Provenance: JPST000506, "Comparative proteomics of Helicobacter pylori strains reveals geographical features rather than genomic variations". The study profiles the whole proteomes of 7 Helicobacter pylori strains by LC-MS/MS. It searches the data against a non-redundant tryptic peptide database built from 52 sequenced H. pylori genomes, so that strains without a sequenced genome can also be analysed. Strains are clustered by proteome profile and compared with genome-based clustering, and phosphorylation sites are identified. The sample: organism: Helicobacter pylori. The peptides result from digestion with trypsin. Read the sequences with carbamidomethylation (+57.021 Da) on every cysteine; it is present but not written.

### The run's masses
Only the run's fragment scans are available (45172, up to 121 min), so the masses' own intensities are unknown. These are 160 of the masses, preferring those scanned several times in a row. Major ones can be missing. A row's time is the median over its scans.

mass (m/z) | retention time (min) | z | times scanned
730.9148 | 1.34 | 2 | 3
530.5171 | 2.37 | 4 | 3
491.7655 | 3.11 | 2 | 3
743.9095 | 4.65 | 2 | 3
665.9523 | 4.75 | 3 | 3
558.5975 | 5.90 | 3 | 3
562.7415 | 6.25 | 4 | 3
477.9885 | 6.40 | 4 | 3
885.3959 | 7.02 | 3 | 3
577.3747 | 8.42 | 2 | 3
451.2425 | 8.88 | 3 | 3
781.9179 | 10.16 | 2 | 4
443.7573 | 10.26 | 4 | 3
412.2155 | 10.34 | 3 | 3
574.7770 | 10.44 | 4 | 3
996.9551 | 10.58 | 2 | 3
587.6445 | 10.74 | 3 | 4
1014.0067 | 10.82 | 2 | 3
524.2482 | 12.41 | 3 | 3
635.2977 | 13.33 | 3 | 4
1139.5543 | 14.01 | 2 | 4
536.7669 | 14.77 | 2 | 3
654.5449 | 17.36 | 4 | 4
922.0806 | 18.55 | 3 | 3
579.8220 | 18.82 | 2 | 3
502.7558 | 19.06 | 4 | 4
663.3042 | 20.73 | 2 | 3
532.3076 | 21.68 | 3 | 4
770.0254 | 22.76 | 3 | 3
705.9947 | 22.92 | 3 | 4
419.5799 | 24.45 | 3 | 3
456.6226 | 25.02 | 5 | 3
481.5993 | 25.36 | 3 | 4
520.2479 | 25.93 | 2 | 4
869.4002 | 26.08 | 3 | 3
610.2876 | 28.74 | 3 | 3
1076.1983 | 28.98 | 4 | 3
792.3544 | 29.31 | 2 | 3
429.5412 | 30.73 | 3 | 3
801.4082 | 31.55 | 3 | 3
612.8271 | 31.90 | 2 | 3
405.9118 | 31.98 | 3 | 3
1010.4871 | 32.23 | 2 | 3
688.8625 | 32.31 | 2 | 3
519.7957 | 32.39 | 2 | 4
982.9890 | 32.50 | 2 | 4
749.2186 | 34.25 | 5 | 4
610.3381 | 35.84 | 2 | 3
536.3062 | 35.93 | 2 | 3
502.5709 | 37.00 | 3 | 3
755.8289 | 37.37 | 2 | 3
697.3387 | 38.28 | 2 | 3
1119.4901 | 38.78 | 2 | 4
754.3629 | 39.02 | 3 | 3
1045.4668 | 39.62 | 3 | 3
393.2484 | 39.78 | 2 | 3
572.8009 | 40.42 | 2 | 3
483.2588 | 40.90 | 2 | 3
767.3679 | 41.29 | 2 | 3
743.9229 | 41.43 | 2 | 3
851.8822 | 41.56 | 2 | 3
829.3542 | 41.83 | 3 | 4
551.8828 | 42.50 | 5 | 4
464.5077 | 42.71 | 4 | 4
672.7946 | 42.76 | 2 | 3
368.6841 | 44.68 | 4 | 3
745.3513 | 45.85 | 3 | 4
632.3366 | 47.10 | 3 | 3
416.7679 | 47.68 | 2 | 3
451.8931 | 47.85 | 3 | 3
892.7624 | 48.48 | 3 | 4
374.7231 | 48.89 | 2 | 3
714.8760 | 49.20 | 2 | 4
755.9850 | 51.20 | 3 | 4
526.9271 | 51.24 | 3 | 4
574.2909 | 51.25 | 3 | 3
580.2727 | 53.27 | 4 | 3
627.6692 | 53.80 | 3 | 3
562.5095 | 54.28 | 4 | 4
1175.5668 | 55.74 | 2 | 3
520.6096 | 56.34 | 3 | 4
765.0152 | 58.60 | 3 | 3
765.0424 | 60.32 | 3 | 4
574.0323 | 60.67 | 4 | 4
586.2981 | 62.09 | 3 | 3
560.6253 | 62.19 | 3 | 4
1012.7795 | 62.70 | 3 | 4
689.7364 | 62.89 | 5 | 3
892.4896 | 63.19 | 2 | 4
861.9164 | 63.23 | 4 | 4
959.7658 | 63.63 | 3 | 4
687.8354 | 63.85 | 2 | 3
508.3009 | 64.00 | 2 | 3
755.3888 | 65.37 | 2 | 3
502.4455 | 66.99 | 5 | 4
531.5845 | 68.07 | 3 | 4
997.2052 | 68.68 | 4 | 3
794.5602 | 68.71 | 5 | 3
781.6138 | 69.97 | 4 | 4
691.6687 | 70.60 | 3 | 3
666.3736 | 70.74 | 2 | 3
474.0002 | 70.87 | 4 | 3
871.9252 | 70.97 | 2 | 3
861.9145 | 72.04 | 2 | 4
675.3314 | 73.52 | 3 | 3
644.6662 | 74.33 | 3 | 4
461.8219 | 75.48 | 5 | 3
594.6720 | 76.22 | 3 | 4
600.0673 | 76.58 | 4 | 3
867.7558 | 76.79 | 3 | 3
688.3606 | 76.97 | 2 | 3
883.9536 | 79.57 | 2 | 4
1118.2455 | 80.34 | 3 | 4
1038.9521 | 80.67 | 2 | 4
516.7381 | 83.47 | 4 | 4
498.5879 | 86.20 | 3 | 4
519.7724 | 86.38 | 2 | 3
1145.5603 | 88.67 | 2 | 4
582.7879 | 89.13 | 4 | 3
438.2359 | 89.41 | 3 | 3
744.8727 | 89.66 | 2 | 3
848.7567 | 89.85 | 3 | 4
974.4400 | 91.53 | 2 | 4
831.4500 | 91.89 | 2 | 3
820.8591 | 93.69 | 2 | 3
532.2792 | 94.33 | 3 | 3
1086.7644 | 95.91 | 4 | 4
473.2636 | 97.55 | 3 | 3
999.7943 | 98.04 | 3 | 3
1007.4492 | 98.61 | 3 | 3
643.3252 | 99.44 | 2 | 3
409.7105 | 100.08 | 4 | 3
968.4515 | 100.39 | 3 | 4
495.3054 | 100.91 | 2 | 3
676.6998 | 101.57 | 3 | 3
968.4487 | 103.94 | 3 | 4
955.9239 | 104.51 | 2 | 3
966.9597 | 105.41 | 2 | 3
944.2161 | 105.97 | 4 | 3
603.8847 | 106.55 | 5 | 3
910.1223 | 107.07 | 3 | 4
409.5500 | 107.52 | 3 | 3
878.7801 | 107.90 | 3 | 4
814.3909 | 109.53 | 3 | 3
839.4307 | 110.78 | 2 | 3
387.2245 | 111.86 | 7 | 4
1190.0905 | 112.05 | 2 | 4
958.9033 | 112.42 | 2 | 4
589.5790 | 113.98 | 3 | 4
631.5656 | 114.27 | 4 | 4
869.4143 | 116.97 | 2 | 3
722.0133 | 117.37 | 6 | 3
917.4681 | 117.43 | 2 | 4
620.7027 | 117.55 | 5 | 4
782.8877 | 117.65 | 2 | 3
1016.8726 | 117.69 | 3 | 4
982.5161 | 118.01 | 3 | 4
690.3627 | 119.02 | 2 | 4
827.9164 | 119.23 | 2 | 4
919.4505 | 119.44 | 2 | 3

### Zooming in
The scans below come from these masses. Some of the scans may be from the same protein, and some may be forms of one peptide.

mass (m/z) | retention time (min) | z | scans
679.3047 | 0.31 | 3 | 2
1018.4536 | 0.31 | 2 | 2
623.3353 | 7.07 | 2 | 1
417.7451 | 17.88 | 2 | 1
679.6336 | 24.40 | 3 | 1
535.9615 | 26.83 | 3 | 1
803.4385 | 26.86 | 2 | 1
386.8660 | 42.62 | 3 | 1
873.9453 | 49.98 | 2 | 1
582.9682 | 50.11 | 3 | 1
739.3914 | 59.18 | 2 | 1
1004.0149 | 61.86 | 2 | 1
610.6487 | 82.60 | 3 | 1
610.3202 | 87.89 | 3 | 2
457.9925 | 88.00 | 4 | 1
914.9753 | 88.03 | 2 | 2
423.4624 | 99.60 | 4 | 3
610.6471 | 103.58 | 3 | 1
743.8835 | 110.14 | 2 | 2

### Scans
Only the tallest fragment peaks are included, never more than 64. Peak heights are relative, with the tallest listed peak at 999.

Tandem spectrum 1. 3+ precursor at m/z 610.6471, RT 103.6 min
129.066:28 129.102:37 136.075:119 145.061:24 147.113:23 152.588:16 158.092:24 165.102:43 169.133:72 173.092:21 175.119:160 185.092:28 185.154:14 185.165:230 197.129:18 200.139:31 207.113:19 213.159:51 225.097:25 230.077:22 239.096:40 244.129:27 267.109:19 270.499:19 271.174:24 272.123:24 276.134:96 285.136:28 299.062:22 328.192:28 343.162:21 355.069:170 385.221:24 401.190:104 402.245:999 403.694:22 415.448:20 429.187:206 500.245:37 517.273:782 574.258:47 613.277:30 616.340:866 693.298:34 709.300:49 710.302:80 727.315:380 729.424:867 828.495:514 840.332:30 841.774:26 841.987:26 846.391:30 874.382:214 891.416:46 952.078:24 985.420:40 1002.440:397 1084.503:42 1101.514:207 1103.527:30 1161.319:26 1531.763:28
Possible peptides:
#1 GSFHPSNFQVLVN[Deamidated]GGIR	confident
From: Uncharacterized protein (BIZ48_00040, A0A086RS75)
What each peak is:
175.12  y1
402.25  y4
517.27  y5
616.34  y6
729.42  y7
828.50  y8
145.06  b2
429.19  b4
613.28  b6
727.32  b7
874.38  b8
1002.44  b9
1101.51  b10
158.09  y1-NH3
271.17  y2-NH3
385.22  y4-NH3
500.25  y5-NH3
709.30  b7-H2O
985.42  b9-NH3
401.19  a4
846.39  a8
185.09  int PS
185.17  int VL-CO
213.16  int VL
230.08  int N[Deamidated]GG
272.12  int VN[Deamidated]G
276.13  int FQ
285.14  int FH
343.16  int N[Deamidated]GGI
574.26  int PSNFQ

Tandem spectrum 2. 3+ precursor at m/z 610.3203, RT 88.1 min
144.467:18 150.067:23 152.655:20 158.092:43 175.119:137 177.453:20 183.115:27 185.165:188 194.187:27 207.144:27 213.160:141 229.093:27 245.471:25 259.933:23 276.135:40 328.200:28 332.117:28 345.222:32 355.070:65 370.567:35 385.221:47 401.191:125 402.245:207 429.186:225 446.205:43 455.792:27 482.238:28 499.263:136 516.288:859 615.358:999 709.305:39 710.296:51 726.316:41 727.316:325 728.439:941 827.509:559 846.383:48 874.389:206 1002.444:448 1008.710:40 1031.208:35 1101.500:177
Against scan 1, the neutral mass is about 0.98 Da lighter. Shared peaks include scan 1's b4, b7, b8, b9, b10, y1 and y4. Moved by the same mass: scan 1's y5 to 516.29, y6 to 615.36, y7 to 728.44, y8 to 827.51.
Possible peptides:
#1 GSFHPSNFQVLVNGGIR	confident
From: Uncharacterized protein (BIZ48_00040, A0A086RS75)
What each peak is:
175.12  y1
345.22  y3
402.25  y4
516.29  y5
615.36  y6
728.44  y7
827.51  y8
429.19  b4
727.32  b7
874.39  b8
1002.44  b9
1101.50  b10
158.09  y1-NH3
328.20  y3-NH3
385.22  y4-NH3
499.26  y5-NH3
709.31  b7-H2O
710.30  b7-NH3
401.19  a4
846.38  a8
185.17  int VL-CO
213.16  int VL
229.09  int NGG
276.14  int FQ
446.21  int PSNF

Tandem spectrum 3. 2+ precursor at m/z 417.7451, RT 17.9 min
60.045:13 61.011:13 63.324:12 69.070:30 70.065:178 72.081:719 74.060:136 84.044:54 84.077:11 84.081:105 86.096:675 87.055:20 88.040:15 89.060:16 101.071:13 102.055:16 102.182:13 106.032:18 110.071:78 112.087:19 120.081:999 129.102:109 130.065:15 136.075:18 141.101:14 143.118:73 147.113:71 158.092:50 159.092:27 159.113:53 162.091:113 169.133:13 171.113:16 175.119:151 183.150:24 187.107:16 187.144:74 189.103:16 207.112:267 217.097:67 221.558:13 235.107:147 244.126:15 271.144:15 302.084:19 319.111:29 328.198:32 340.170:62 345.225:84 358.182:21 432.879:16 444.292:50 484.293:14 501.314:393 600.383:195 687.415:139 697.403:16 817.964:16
Possible peptides:
#1 FSVGVGLR	confident
From: Transporter (HK440_03405, A0AAE7AT12)
What each peak is:
175.12  y1
345.23  y3
444.29  y4
501.31  y5
600.38  y6
687.42  y7
235.11  b2
158.09  y1-NH3
328.20  y3-NH3
484.29  y5-NH3
217.10  b2-H2O
207.11  a2
143.12  int GL-CO
159.11  int SV-CO
171.11  int GL
187.11  int SV
60.05  Imm-S
72.08  Imm-V
86.10  Imm-L/I
112.09  Imm-R-NH3
120.08  Imm-F

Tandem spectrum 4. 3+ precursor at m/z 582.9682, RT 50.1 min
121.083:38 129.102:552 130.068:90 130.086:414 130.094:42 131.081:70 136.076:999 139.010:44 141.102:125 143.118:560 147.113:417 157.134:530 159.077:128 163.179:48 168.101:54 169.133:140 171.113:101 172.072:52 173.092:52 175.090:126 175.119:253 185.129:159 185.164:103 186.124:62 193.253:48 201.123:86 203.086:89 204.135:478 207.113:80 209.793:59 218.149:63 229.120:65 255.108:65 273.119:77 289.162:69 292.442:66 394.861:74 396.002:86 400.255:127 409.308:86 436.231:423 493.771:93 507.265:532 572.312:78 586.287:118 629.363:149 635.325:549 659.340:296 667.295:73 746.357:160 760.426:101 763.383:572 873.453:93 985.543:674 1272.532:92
Possible peptides:
#1 ALGNTAATNGLQQAFNR	fairly confident
From: Transporter (HK440_03405, A0AAE7AT12)
What each peak is:
175.12  y1
289.16  y2
436.23  y3
507.27  y4
635.33  y5
763.38  y6
185.13  b2
746.36  y6-NH3
157.13  a2
255.11  int GNT-H2O
273.12  int GNT

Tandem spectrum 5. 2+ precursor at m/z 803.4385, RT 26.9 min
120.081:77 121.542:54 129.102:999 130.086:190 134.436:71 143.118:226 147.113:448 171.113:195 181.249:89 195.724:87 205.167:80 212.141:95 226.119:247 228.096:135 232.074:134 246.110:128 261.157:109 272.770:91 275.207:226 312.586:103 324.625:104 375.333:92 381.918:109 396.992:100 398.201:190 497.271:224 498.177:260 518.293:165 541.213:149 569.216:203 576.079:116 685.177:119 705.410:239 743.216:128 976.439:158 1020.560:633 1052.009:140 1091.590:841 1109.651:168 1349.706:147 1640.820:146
Possible peptides:
#1 GLSGTVASLDSETLKK	fairly confident
From: Transporter (HK440_03405, A0AAE7AT12)
What each peak is:
147.11  y1
275.21  y2
705.41  y6
1020.56  y9
1091.59  y10
171.11  b2
129.10  y1-H2O
130.09  y1-NH3
398.20  b5-H2O
497.27  b6-H2O
143.12  a2
228.10  int SGT-H2O
246.11  int SGT

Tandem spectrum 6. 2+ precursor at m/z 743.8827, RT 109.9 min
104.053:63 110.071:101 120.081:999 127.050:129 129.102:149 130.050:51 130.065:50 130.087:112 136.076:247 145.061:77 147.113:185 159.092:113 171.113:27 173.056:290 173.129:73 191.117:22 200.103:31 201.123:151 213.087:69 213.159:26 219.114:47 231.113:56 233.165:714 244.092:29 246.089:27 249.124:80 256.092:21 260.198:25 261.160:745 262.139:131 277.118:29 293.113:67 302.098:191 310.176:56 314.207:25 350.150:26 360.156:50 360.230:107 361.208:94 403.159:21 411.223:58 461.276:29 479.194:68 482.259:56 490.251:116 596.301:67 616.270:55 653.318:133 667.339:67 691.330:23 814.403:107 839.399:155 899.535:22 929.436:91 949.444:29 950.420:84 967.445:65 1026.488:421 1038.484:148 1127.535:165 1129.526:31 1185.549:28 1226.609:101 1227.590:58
Possible peptides:
#1 FLVTPDFANATYK	confident
From: Transporter (HK440_03405, A0AAE7AT12)
What each peak is:
147.11  y1
310.18  y2
411.22  y3
482.26  y4
596.30  y5
667.34  y6
814.40  y7
929.44  y8
1026.49  y9
1127.54  y10
1226.61  y11
261.16  b2
360.23  b3
461.28  b4
129.10  y1-H2O
130.09  y1-NH3
233.17  a2
173.13  int VT-CO
191.12  int FA-CO
201.12  int VT
213.09  int PD
213.16  int LV
219.11  int FA
314.21  int LVT
360.16  int PDF
616.27  int PDFANA
120.08  Imm-F
136.08  Imm-Y
Likely interfering peptide: GDEFAQWYEVDK (2+), giving b2 173.06, y2 262.14, b3 302.10, y3 361.21, y4 490.25, y5 653.32, y7 967.45, y8 1038.48, y9 1185.55

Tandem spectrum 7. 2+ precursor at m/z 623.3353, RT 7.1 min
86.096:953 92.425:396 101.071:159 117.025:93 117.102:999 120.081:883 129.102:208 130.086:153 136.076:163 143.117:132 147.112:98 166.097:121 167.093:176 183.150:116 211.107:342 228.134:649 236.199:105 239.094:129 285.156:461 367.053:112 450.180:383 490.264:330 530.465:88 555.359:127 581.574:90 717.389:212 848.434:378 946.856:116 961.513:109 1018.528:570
Possible peptides:
#1 VQGLMNLTNQK	confident
From: Transporter (HK440_03405, A0AAE7AT12)
What each peak is:
147.11  y1
490.26  y4
717.39  y6
848.43  y7
961.51  y8
1018.53  y9
228.13  b2
285.16  b3
129.10  y1-H2O
130.09  y1-NH3
211.11  b2-NH3
86.10  Imm-L/I
101.07  Imm-Q

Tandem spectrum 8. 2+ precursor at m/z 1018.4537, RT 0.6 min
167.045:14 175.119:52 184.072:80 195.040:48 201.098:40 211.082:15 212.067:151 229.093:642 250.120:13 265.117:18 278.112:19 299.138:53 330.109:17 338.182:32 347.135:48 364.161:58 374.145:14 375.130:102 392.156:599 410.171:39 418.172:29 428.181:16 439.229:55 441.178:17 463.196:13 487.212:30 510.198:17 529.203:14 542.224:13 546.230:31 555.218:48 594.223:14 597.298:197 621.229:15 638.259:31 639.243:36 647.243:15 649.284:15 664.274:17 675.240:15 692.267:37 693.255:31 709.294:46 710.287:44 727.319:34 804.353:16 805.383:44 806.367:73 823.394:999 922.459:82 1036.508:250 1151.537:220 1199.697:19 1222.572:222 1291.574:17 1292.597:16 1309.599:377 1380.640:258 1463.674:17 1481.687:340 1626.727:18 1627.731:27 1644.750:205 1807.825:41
Possible peptides:
#1 NNYYTASADNVPEGTTYR	confident
From: Uncharacterized protein (BIZ48_00040, A0A086RS75)
What each peak is:
175.12  y1
338.18  y2
439.23  y3
597.30  y5
823.39  y7
922.46  y8
1036.51  y9
1151.54  y10
1222.57  y11
1309.60  y12
1380.64  y13
1481.69  y14
1644.75  y15
1807.83  y16
229.09  b2
392.16  b3
555.22  b4
805.38  y7-H2O
806.37  y7-NH3
1463.67  y14-H2O
1626.73  y15-H2O
1627.73  y15-NH3
211.08  b2-H2O
212.07  b2-NH3
374.15  b3-H2O
375.13  b3-NH3
638.26  b5-H2O
639.24  b5-NH3
709.29  b6-H2O
201.10  a2
364.16  a3
250.12  int NY-CO
265.12  int YT
278.11  int NY
410.17  int YYT-H2O
428.18  int YYT
441.18  int NYY
542.22  int NYYT
649.28  int PEGTTY

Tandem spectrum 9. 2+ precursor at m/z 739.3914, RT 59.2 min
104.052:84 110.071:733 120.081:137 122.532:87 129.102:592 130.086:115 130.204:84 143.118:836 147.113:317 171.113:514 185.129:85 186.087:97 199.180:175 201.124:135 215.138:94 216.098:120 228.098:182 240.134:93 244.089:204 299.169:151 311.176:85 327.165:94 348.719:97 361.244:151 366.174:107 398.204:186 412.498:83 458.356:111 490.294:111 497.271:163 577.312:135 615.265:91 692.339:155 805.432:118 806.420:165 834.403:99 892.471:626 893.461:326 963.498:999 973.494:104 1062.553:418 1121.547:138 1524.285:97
Against scan 5, this peptide measures about 128.09 Da lighter. Shared peaks include that scan's b2 and y1. Moved by the same mass: scan 5's y6 to 577.31 (y5 here), y9 to 892.47 (y8 here), y10 to 963.50 (y9 here).
Possible peptides:
#1 GLSGTVASLDSETLK	confident
From: Transporter (HK440_03405, A0AAE7AT12)
What each peak is:
147.11  y1
361.24  y3
490.29  y4
577.31  y5
692.34  y6
805.43  y7
892.47  y8
963.50  y9
1062.55  y10
171.11  b2
129.10  y1-H2O
130.09  y1-NH3
240.13  b3-H2O
398.20  b5-H2O
497.27  b6-H2O
143.12  a2
201.12  int LS
215.14  int TL

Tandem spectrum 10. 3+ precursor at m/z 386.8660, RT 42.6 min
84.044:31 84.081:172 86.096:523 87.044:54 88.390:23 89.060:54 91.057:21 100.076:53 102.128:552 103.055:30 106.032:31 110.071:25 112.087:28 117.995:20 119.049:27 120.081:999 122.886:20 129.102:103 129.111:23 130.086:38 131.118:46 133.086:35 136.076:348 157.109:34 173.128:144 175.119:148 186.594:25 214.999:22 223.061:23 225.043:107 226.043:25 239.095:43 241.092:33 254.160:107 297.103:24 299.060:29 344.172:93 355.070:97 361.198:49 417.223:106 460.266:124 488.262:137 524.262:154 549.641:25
Possible peptides:
#1 RPYAFYWR	confident
From: Uncharacterized protein (BIZ48_00040, A0A086RS75)
What each peak is:
175.12  y1
361.20  y2
524.26  y3
254.16  b2
417.22  b3
488.26  b4
157.11  y1-H2O
344.17  y2-NH3
460.27  a4
112.09  Imm-R-NH3
120.08  Imm-F
136.08  Imm-Y

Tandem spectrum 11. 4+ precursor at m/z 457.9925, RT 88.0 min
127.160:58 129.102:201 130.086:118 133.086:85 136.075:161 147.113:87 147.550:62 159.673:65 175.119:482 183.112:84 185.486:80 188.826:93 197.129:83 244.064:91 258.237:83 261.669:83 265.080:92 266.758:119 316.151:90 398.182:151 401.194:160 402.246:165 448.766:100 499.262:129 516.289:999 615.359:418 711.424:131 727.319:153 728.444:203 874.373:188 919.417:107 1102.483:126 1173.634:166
Same neutral mass as scan 2, at another charge and at about the same time. Shared peaks include that scan's b7, y1, y4, y5, y6 and y7.
Possible peptides:
#1 GSFHPSNFQVLVNGGIR	fairly confident
From: Uncharacterized protein (BIZ48_00040, A0A086RS75)
What each peak is:
175.12  y1
402.25  y4
516.29  y5
615.36  y6
728.44  y7
727.32  b7
499.26  y5-NH3
711.42  y7-NH3

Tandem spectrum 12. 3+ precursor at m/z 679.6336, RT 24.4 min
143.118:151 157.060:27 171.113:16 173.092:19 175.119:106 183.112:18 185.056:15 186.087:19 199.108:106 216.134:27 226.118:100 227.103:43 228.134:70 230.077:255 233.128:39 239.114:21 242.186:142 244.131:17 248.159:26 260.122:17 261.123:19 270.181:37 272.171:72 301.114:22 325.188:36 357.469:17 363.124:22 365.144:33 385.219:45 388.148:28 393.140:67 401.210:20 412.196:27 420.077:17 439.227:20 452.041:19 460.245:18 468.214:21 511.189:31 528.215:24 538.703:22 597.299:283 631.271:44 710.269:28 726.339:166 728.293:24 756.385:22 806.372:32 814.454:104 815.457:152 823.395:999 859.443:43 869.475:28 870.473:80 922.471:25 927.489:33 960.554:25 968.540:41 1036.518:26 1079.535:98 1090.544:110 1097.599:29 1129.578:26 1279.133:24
Against scan 8, this peptide measures about 0.99 Da heavier. The peaks in common include scan 8's y1, y3, y5, y7, y8 and y9. Shifted by that mass: that scan's b2 to 230.08, b3 to 393.14.
Possible peptides:
#1 N[Deamidated]NYYTASADNVPEGTTYR	tentative
#2 NN[Deamidated]YYTASADNVPEGTTYR	tentative
From: Uncharacterized protein (BIZ48_00040, A0A086RS75)
What each peak is for the first candidate:
175.12  y1
439.23  y3
597.30  y5
726.34  y6
823.40  y7
412.20  y7^2
922.47  y8
1036.52  y9
230.08  b2
393.14  b3
728.29  b6
806.37  y7-NH3
710.27  b6-H2O
365.14  a3
173.09  int TA
199.11  int PE-CO
227.10  int PE
260.12  int TAS
301.11  int ADN
388.15  int SADN

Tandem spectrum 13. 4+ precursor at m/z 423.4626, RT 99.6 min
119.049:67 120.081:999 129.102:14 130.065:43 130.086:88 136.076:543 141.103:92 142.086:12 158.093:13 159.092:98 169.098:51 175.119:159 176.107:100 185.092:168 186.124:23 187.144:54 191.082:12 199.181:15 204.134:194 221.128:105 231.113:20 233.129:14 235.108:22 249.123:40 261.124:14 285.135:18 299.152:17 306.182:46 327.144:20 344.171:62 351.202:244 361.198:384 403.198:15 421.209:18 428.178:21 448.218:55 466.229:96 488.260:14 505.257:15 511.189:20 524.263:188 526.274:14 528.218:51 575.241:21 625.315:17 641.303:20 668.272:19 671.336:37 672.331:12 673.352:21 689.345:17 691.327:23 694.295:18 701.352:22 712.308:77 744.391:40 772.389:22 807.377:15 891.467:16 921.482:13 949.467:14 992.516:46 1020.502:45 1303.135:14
Compared with scan 10, the neutral mass is about 532.25 Da heavier. The peaks in common include scan 10's y1, y2 and y3. Shifted by that mass: that scan's b3 to 949.47 (b7 here), b4 to 1020.50 (b8 here).
Possible peptides:
#1 FTFHRPYAFYWR	confident
From: Uncharacterized protein (BIZ48_00040, A0A086RS75)
What each peak is:
175.12  y1
361.20  y2
524.26  y3
671.34  y4
772.39  y11^2
249.12  b2
689.35  b5
949.47  b7
1020.50  b8
158.09  y1-NH3
344.17  y2-NH3
231.11  b2-H2O
672.33  b5-NH3
466.23  b7-H2O^2
221.13  a2
992.52  a8
233.13  int PY-CO
235.11  int YA
261.12  int PY
285.14  int FH
488.26  int RPYA
120.08  Imm-F
136.08  Imm-Y
159.09  Imm-W

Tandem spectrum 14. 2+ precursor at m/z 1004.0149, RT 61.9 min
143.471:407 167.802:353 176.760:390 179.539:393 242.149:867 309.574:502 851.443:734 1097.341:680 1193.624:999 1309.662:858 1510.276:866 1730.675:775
Possible peptides:
#1 IQEQSLN[Deamidated]GTALGSAYVAGAR	tentative
#2 IQEQSLNGTALGSAYVAGAR via the M+1 peak	doubtful
From: Transporter (HK440_03405, A0AAE7AT12), if the peptide is right
What each peak is for the first candidate:
851.44  y9
1193.62  y13
242.15  b2

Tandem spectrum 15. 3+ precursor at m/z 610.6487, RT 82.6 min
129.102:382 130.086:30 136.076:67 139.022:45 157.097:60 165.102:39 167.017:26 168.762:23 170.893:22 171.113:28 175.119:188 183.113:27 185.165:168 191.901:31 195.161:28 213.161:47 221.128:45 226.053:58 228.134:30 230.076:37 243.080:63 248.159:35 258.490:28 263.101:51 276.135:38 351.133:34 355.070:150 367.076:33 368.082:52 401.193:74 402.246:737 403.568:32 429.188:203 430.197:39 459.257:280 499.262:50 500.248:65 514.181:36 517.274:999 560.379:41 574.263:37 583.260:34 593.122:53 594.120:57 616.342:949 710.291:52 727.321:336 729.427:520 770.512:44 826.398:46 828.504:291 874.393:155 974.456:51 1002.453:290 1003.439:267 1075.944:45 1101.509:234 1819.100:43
Same precursor as scan 1, but 21 min earlier. Recurring here: that scan's b9, b10, y1, y4, y5, y6, y7 and y8.
Possible peptides:
#1 GSFHPSNFQVLVN[Deamidated]GGIR	confident
From: Uncharacterized protein (BIZ48_00040, A0A086RS75)
What each peak is:
175.12  y1
402.25  y4
517.27  y5
616.34  y6
729.43  y7
828.50  y8
429.19  b4
727.32  b7
874.39  b8
1002.45  b9
1101.51  b10
500.25  y5-NH3
710.29  b7-NH3
401.19  a4
974.46  a9
171.11  int GI
185.17  int VL-CO
213.16  int VL
228.13  int QV
230.08  int N[Deamidated]GG
276.14  int FQ
574.26  int PSNFQ

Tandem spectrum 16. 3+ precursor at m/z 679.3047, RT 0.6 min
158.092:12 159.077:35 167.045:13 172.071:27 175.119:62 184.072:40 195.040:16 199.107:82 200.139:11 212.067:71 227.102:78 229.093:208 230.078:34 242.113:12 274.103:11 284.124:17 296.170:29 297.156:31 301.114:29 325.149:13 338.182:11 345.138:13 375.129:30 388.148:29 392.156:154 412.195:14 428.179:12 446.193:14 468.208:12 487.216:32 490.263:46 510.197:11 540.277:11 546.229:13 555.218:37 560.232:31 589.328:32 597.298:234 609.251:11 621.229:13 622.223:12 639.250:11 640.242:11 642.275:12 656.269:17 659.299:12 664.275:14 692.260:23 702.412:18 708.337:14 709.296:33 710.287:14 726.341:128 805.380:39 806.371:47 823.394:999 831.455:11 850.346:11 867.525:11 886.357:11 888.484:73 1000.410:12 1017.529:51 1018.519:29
Same neutral mass as scan 8, in a different charge state and at about the same time. Shared peaks include scan 8's b2, b3, b4, y1, y2, y5 and y7.
Possible peptides:
#1 NNYYTASADNVPEGTTYR	confident
From: Uncharacterized protein (BIZ48_00040, A0A086RS75)
What each peak is:
175.12  y1
338.18  y2
540.28  y4
597.30  y5
726.34  y6
823.39  y7
229.09  b2
392.16  b3
555.22  b4
656.27  b5
1000.41  b9
158.09  y1-NH3
708.34  y6-H2O
805.38  y7-H2O
806.37  y7-NH3
212.07  b2-NH3
375.13  b3-NH3
709.30  b6-H2O
159.08  int AS
199.11  int PE-CO
227.10  int PE
230.08  int DN
274.10  int SAD
284.12  int PEG
301.11  int ADN
345.14  int ASAD
388.15  int SADN
428.18  int YYT

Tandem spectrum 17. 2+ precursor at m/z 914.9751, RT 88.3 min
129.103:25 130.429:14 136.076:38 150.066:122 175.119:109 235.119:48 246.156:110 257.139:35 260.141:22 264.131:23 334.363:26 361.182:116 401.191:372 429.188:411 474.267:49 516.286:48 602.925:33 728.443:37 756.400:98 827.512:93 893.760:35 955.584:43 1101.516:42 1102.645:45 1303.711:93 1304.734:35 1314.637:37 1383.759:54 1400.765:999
The same neutral mass as scan 2, at another charge and at about the same time. Recurring here: that scan's b4, b10, y1, y5, y7 and y8.
Possible peptides:
#1 GSFHPSNFQVLVNGGIR	confident
From: Uncharacterized protein (BIZ48_00040, A0A086RS75)
What each peak is:
175.12  y1
516.29  y5
728.44  y7
827.51  y8
1102.65  y10
1303.71  y12
1400.77  y13
429.19  b4
1101.52  b10
1383.76  y13-NH3
264.13  a3
401.19  a4
235.12  int HP

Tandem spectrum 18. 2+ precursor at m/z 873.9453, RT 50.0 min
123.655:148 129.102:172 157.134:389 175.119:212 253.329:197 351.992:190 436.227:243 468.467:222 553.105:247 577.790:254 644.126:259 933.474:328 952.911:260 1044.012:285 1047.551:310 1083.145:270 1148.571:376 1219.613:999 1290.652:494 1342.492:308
Possible peptides:
#1 ALGNTAATNGLQQAFNR	fairly confident
From: Transporter (HK440_03405, A0AAE7AT12)
What each peak is:
175.12  y1
436.23  y3
933.47  y8
1047.55  y9
1148.57  y10
1219.61  y11
1290.65  y12
157.13  a2

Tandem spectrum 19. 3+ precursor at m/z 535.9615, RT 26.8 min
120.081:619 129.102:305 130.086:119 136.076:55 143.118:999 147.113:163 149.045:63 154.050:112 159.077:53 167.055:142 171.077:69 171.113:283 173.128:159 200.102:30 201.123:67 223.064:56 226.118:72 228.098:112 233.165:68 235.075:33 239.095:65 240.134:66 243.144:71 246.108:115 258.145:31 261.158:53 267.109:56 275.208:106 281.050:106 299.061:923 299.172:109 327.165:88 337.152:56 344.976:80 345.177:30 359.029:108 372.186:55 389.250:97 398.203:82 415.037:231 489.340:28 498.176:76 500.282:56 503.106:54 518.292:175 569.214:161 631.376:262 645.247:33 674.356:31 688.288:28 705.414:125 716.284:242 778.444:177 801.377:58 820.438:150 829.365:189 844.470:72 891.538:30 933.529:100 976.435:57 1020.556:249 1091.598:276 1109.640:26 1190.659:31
The same neutral mass as scan 5, in a different charge state and at about the same time. Recurring here: that scan's b2, y1, y2, y6, y9 and y10.
Possible peptides:
#1 GLSGTVASLDSETLKK	confident
From: Transporter (HK440_03405, A0AAE7AT12)
What each peak is:
147.11  y1
275.21  y2
489.34  y4
705.41  y6
820.44  y7
933.53  y8
1020.56  y9
1091.60  y10
1190.66  y11
171.11  b2
258.15  b3
129.10  y1-H2O
130.09  y1-NH3
240.13  b3-H2O
398.20  b5-H2O
143.12  a2
228.10  int SGT-H2O
246.11  int SGT
345.18  int SGTV
Likely interfering peptide: ACEHAFLFLENKK (3+), giving y3 389.25, b4 498.18, y4 518.29, b5 569.21, y5 631.38, b6 716.28, y6 778.44, b7 829.37, b8 976.44, y9 1109.64

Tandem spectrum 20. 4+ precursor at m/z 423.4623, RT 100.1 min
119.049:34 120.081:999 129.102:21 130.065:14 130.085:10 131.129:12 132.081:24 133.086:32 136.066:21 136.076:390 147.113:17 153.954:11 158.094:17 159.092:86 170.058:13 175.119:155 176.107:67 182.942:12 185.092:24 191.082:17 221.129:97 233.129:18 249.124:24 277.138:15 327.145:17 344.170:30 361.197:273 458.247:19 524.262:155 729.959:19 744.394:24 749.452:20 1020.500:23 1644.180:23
The same precursor as scan 13. Recurring here: scan 13's b2, b8, y1, y2 and y3.
Possible peptides:
#1 FTFHRPYAFYWR	fairly confident
From: Uncharacterized protein (BIZ48_00040, A0A086RS75)
What each peak is:
175.12  y1
361.20  y2
524.26  y3
249.12  b2
1020.50  b8
158.09  y1-NH3
344.17  y2-NH3
221.13  a2
120.08  Imm-F
136.08  Imm-Y
159.09  Imm-W

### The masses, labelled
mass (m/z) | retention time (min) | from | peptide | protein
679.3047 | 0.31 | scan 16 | NNYYTASADNVPEGTTYR | Uncharacterized protein (A0A086RS75)
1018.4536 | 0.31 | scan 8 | NNYYTASADNVPEGTTYR | Uncharacterized protein (A0A086RS75)
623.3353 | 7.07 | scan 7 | VQGLMNLTNQK | Transporter (A0AAE7AT12)
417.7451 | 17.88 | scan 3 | FSVGVGLR | Transporter (A0AAE7AT12)
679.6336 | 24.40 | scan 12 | N[Deamidated]NYYTASADNVPEGTTYR (site uncertain) | Uncharacterized protein (A0A086RS75)
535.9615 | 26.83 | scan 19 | GLSGTVASLDSETLKK | Transporter (A0AAE7AT12)
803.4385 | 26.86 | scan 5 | GLSGTVASLDSETLKK | Transporter (A0AAE7AT12)
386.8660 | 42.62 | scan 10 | RPYAFYWR | Uncharacterized protein (A0A086RS75)
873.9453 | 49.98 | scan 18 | ALGNTAATNGLQQAFNR | Transporter (A0AAE7AT12)
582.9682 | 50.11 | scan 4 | ALGNTAATNGLQQAFNR | Transporter (A0AAE7AT12)
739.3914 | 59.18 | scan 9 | GLSGTVASLDSETLK | Transporter (A0AAE7AT12)
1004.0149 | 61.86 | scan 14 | IQEQSLN[Deamidated]GTALGSAYVAGAR (uncertain) | Transporter (A0AAE7AT12), if the peptide is right
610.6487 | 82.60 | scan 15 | GSFHPSNFQVLVN[Deamidated]GGIR | Uncharacterized protein (A0A086RS75)
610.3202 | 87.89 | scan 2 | GSFHPSNFQVLVNGGIR | Uncharacterized protein (A0A086RS75)
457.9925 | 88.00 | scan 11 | GSFHPSNFQVLVNGGIR | Uncharacterized protein (A0A086RS75)
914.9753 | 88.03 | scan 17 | GSFHPSNFQVLVNGGIR | Uncharacterized protein (A0A086RS75)
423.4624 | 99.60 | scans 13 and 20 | FTFHRPYAFYWR | Uncharacterized protein (A0A086RS75)
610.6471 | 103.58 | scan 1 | GSFHPSNFQVLVN[Deamidated]GGIR | Uncharacterized protein (A0A086RS75)
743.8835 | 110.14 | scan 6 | FLVTPDFANATYK | Transporter (A0AAE7AT12)

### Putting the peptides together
- Scans 1, 2, 8, 10, 11, 12, 13, 15, 16, 17 and 20: 4 peptides of Uncharacterized protein (BIZ48_00040, A0A086RS75). These scans cover residues 217-233 and 252-281 of its 286 residues.
- Scans 3, 4, 5, 6, 7, 9, 18 and 19: 6 peptides of Transporter (HK440_03405, A0AAE7AT12). These scans cover residues 131-158, 241-248 and 449-477 of its 587 residues. Scan 14 may belong here too.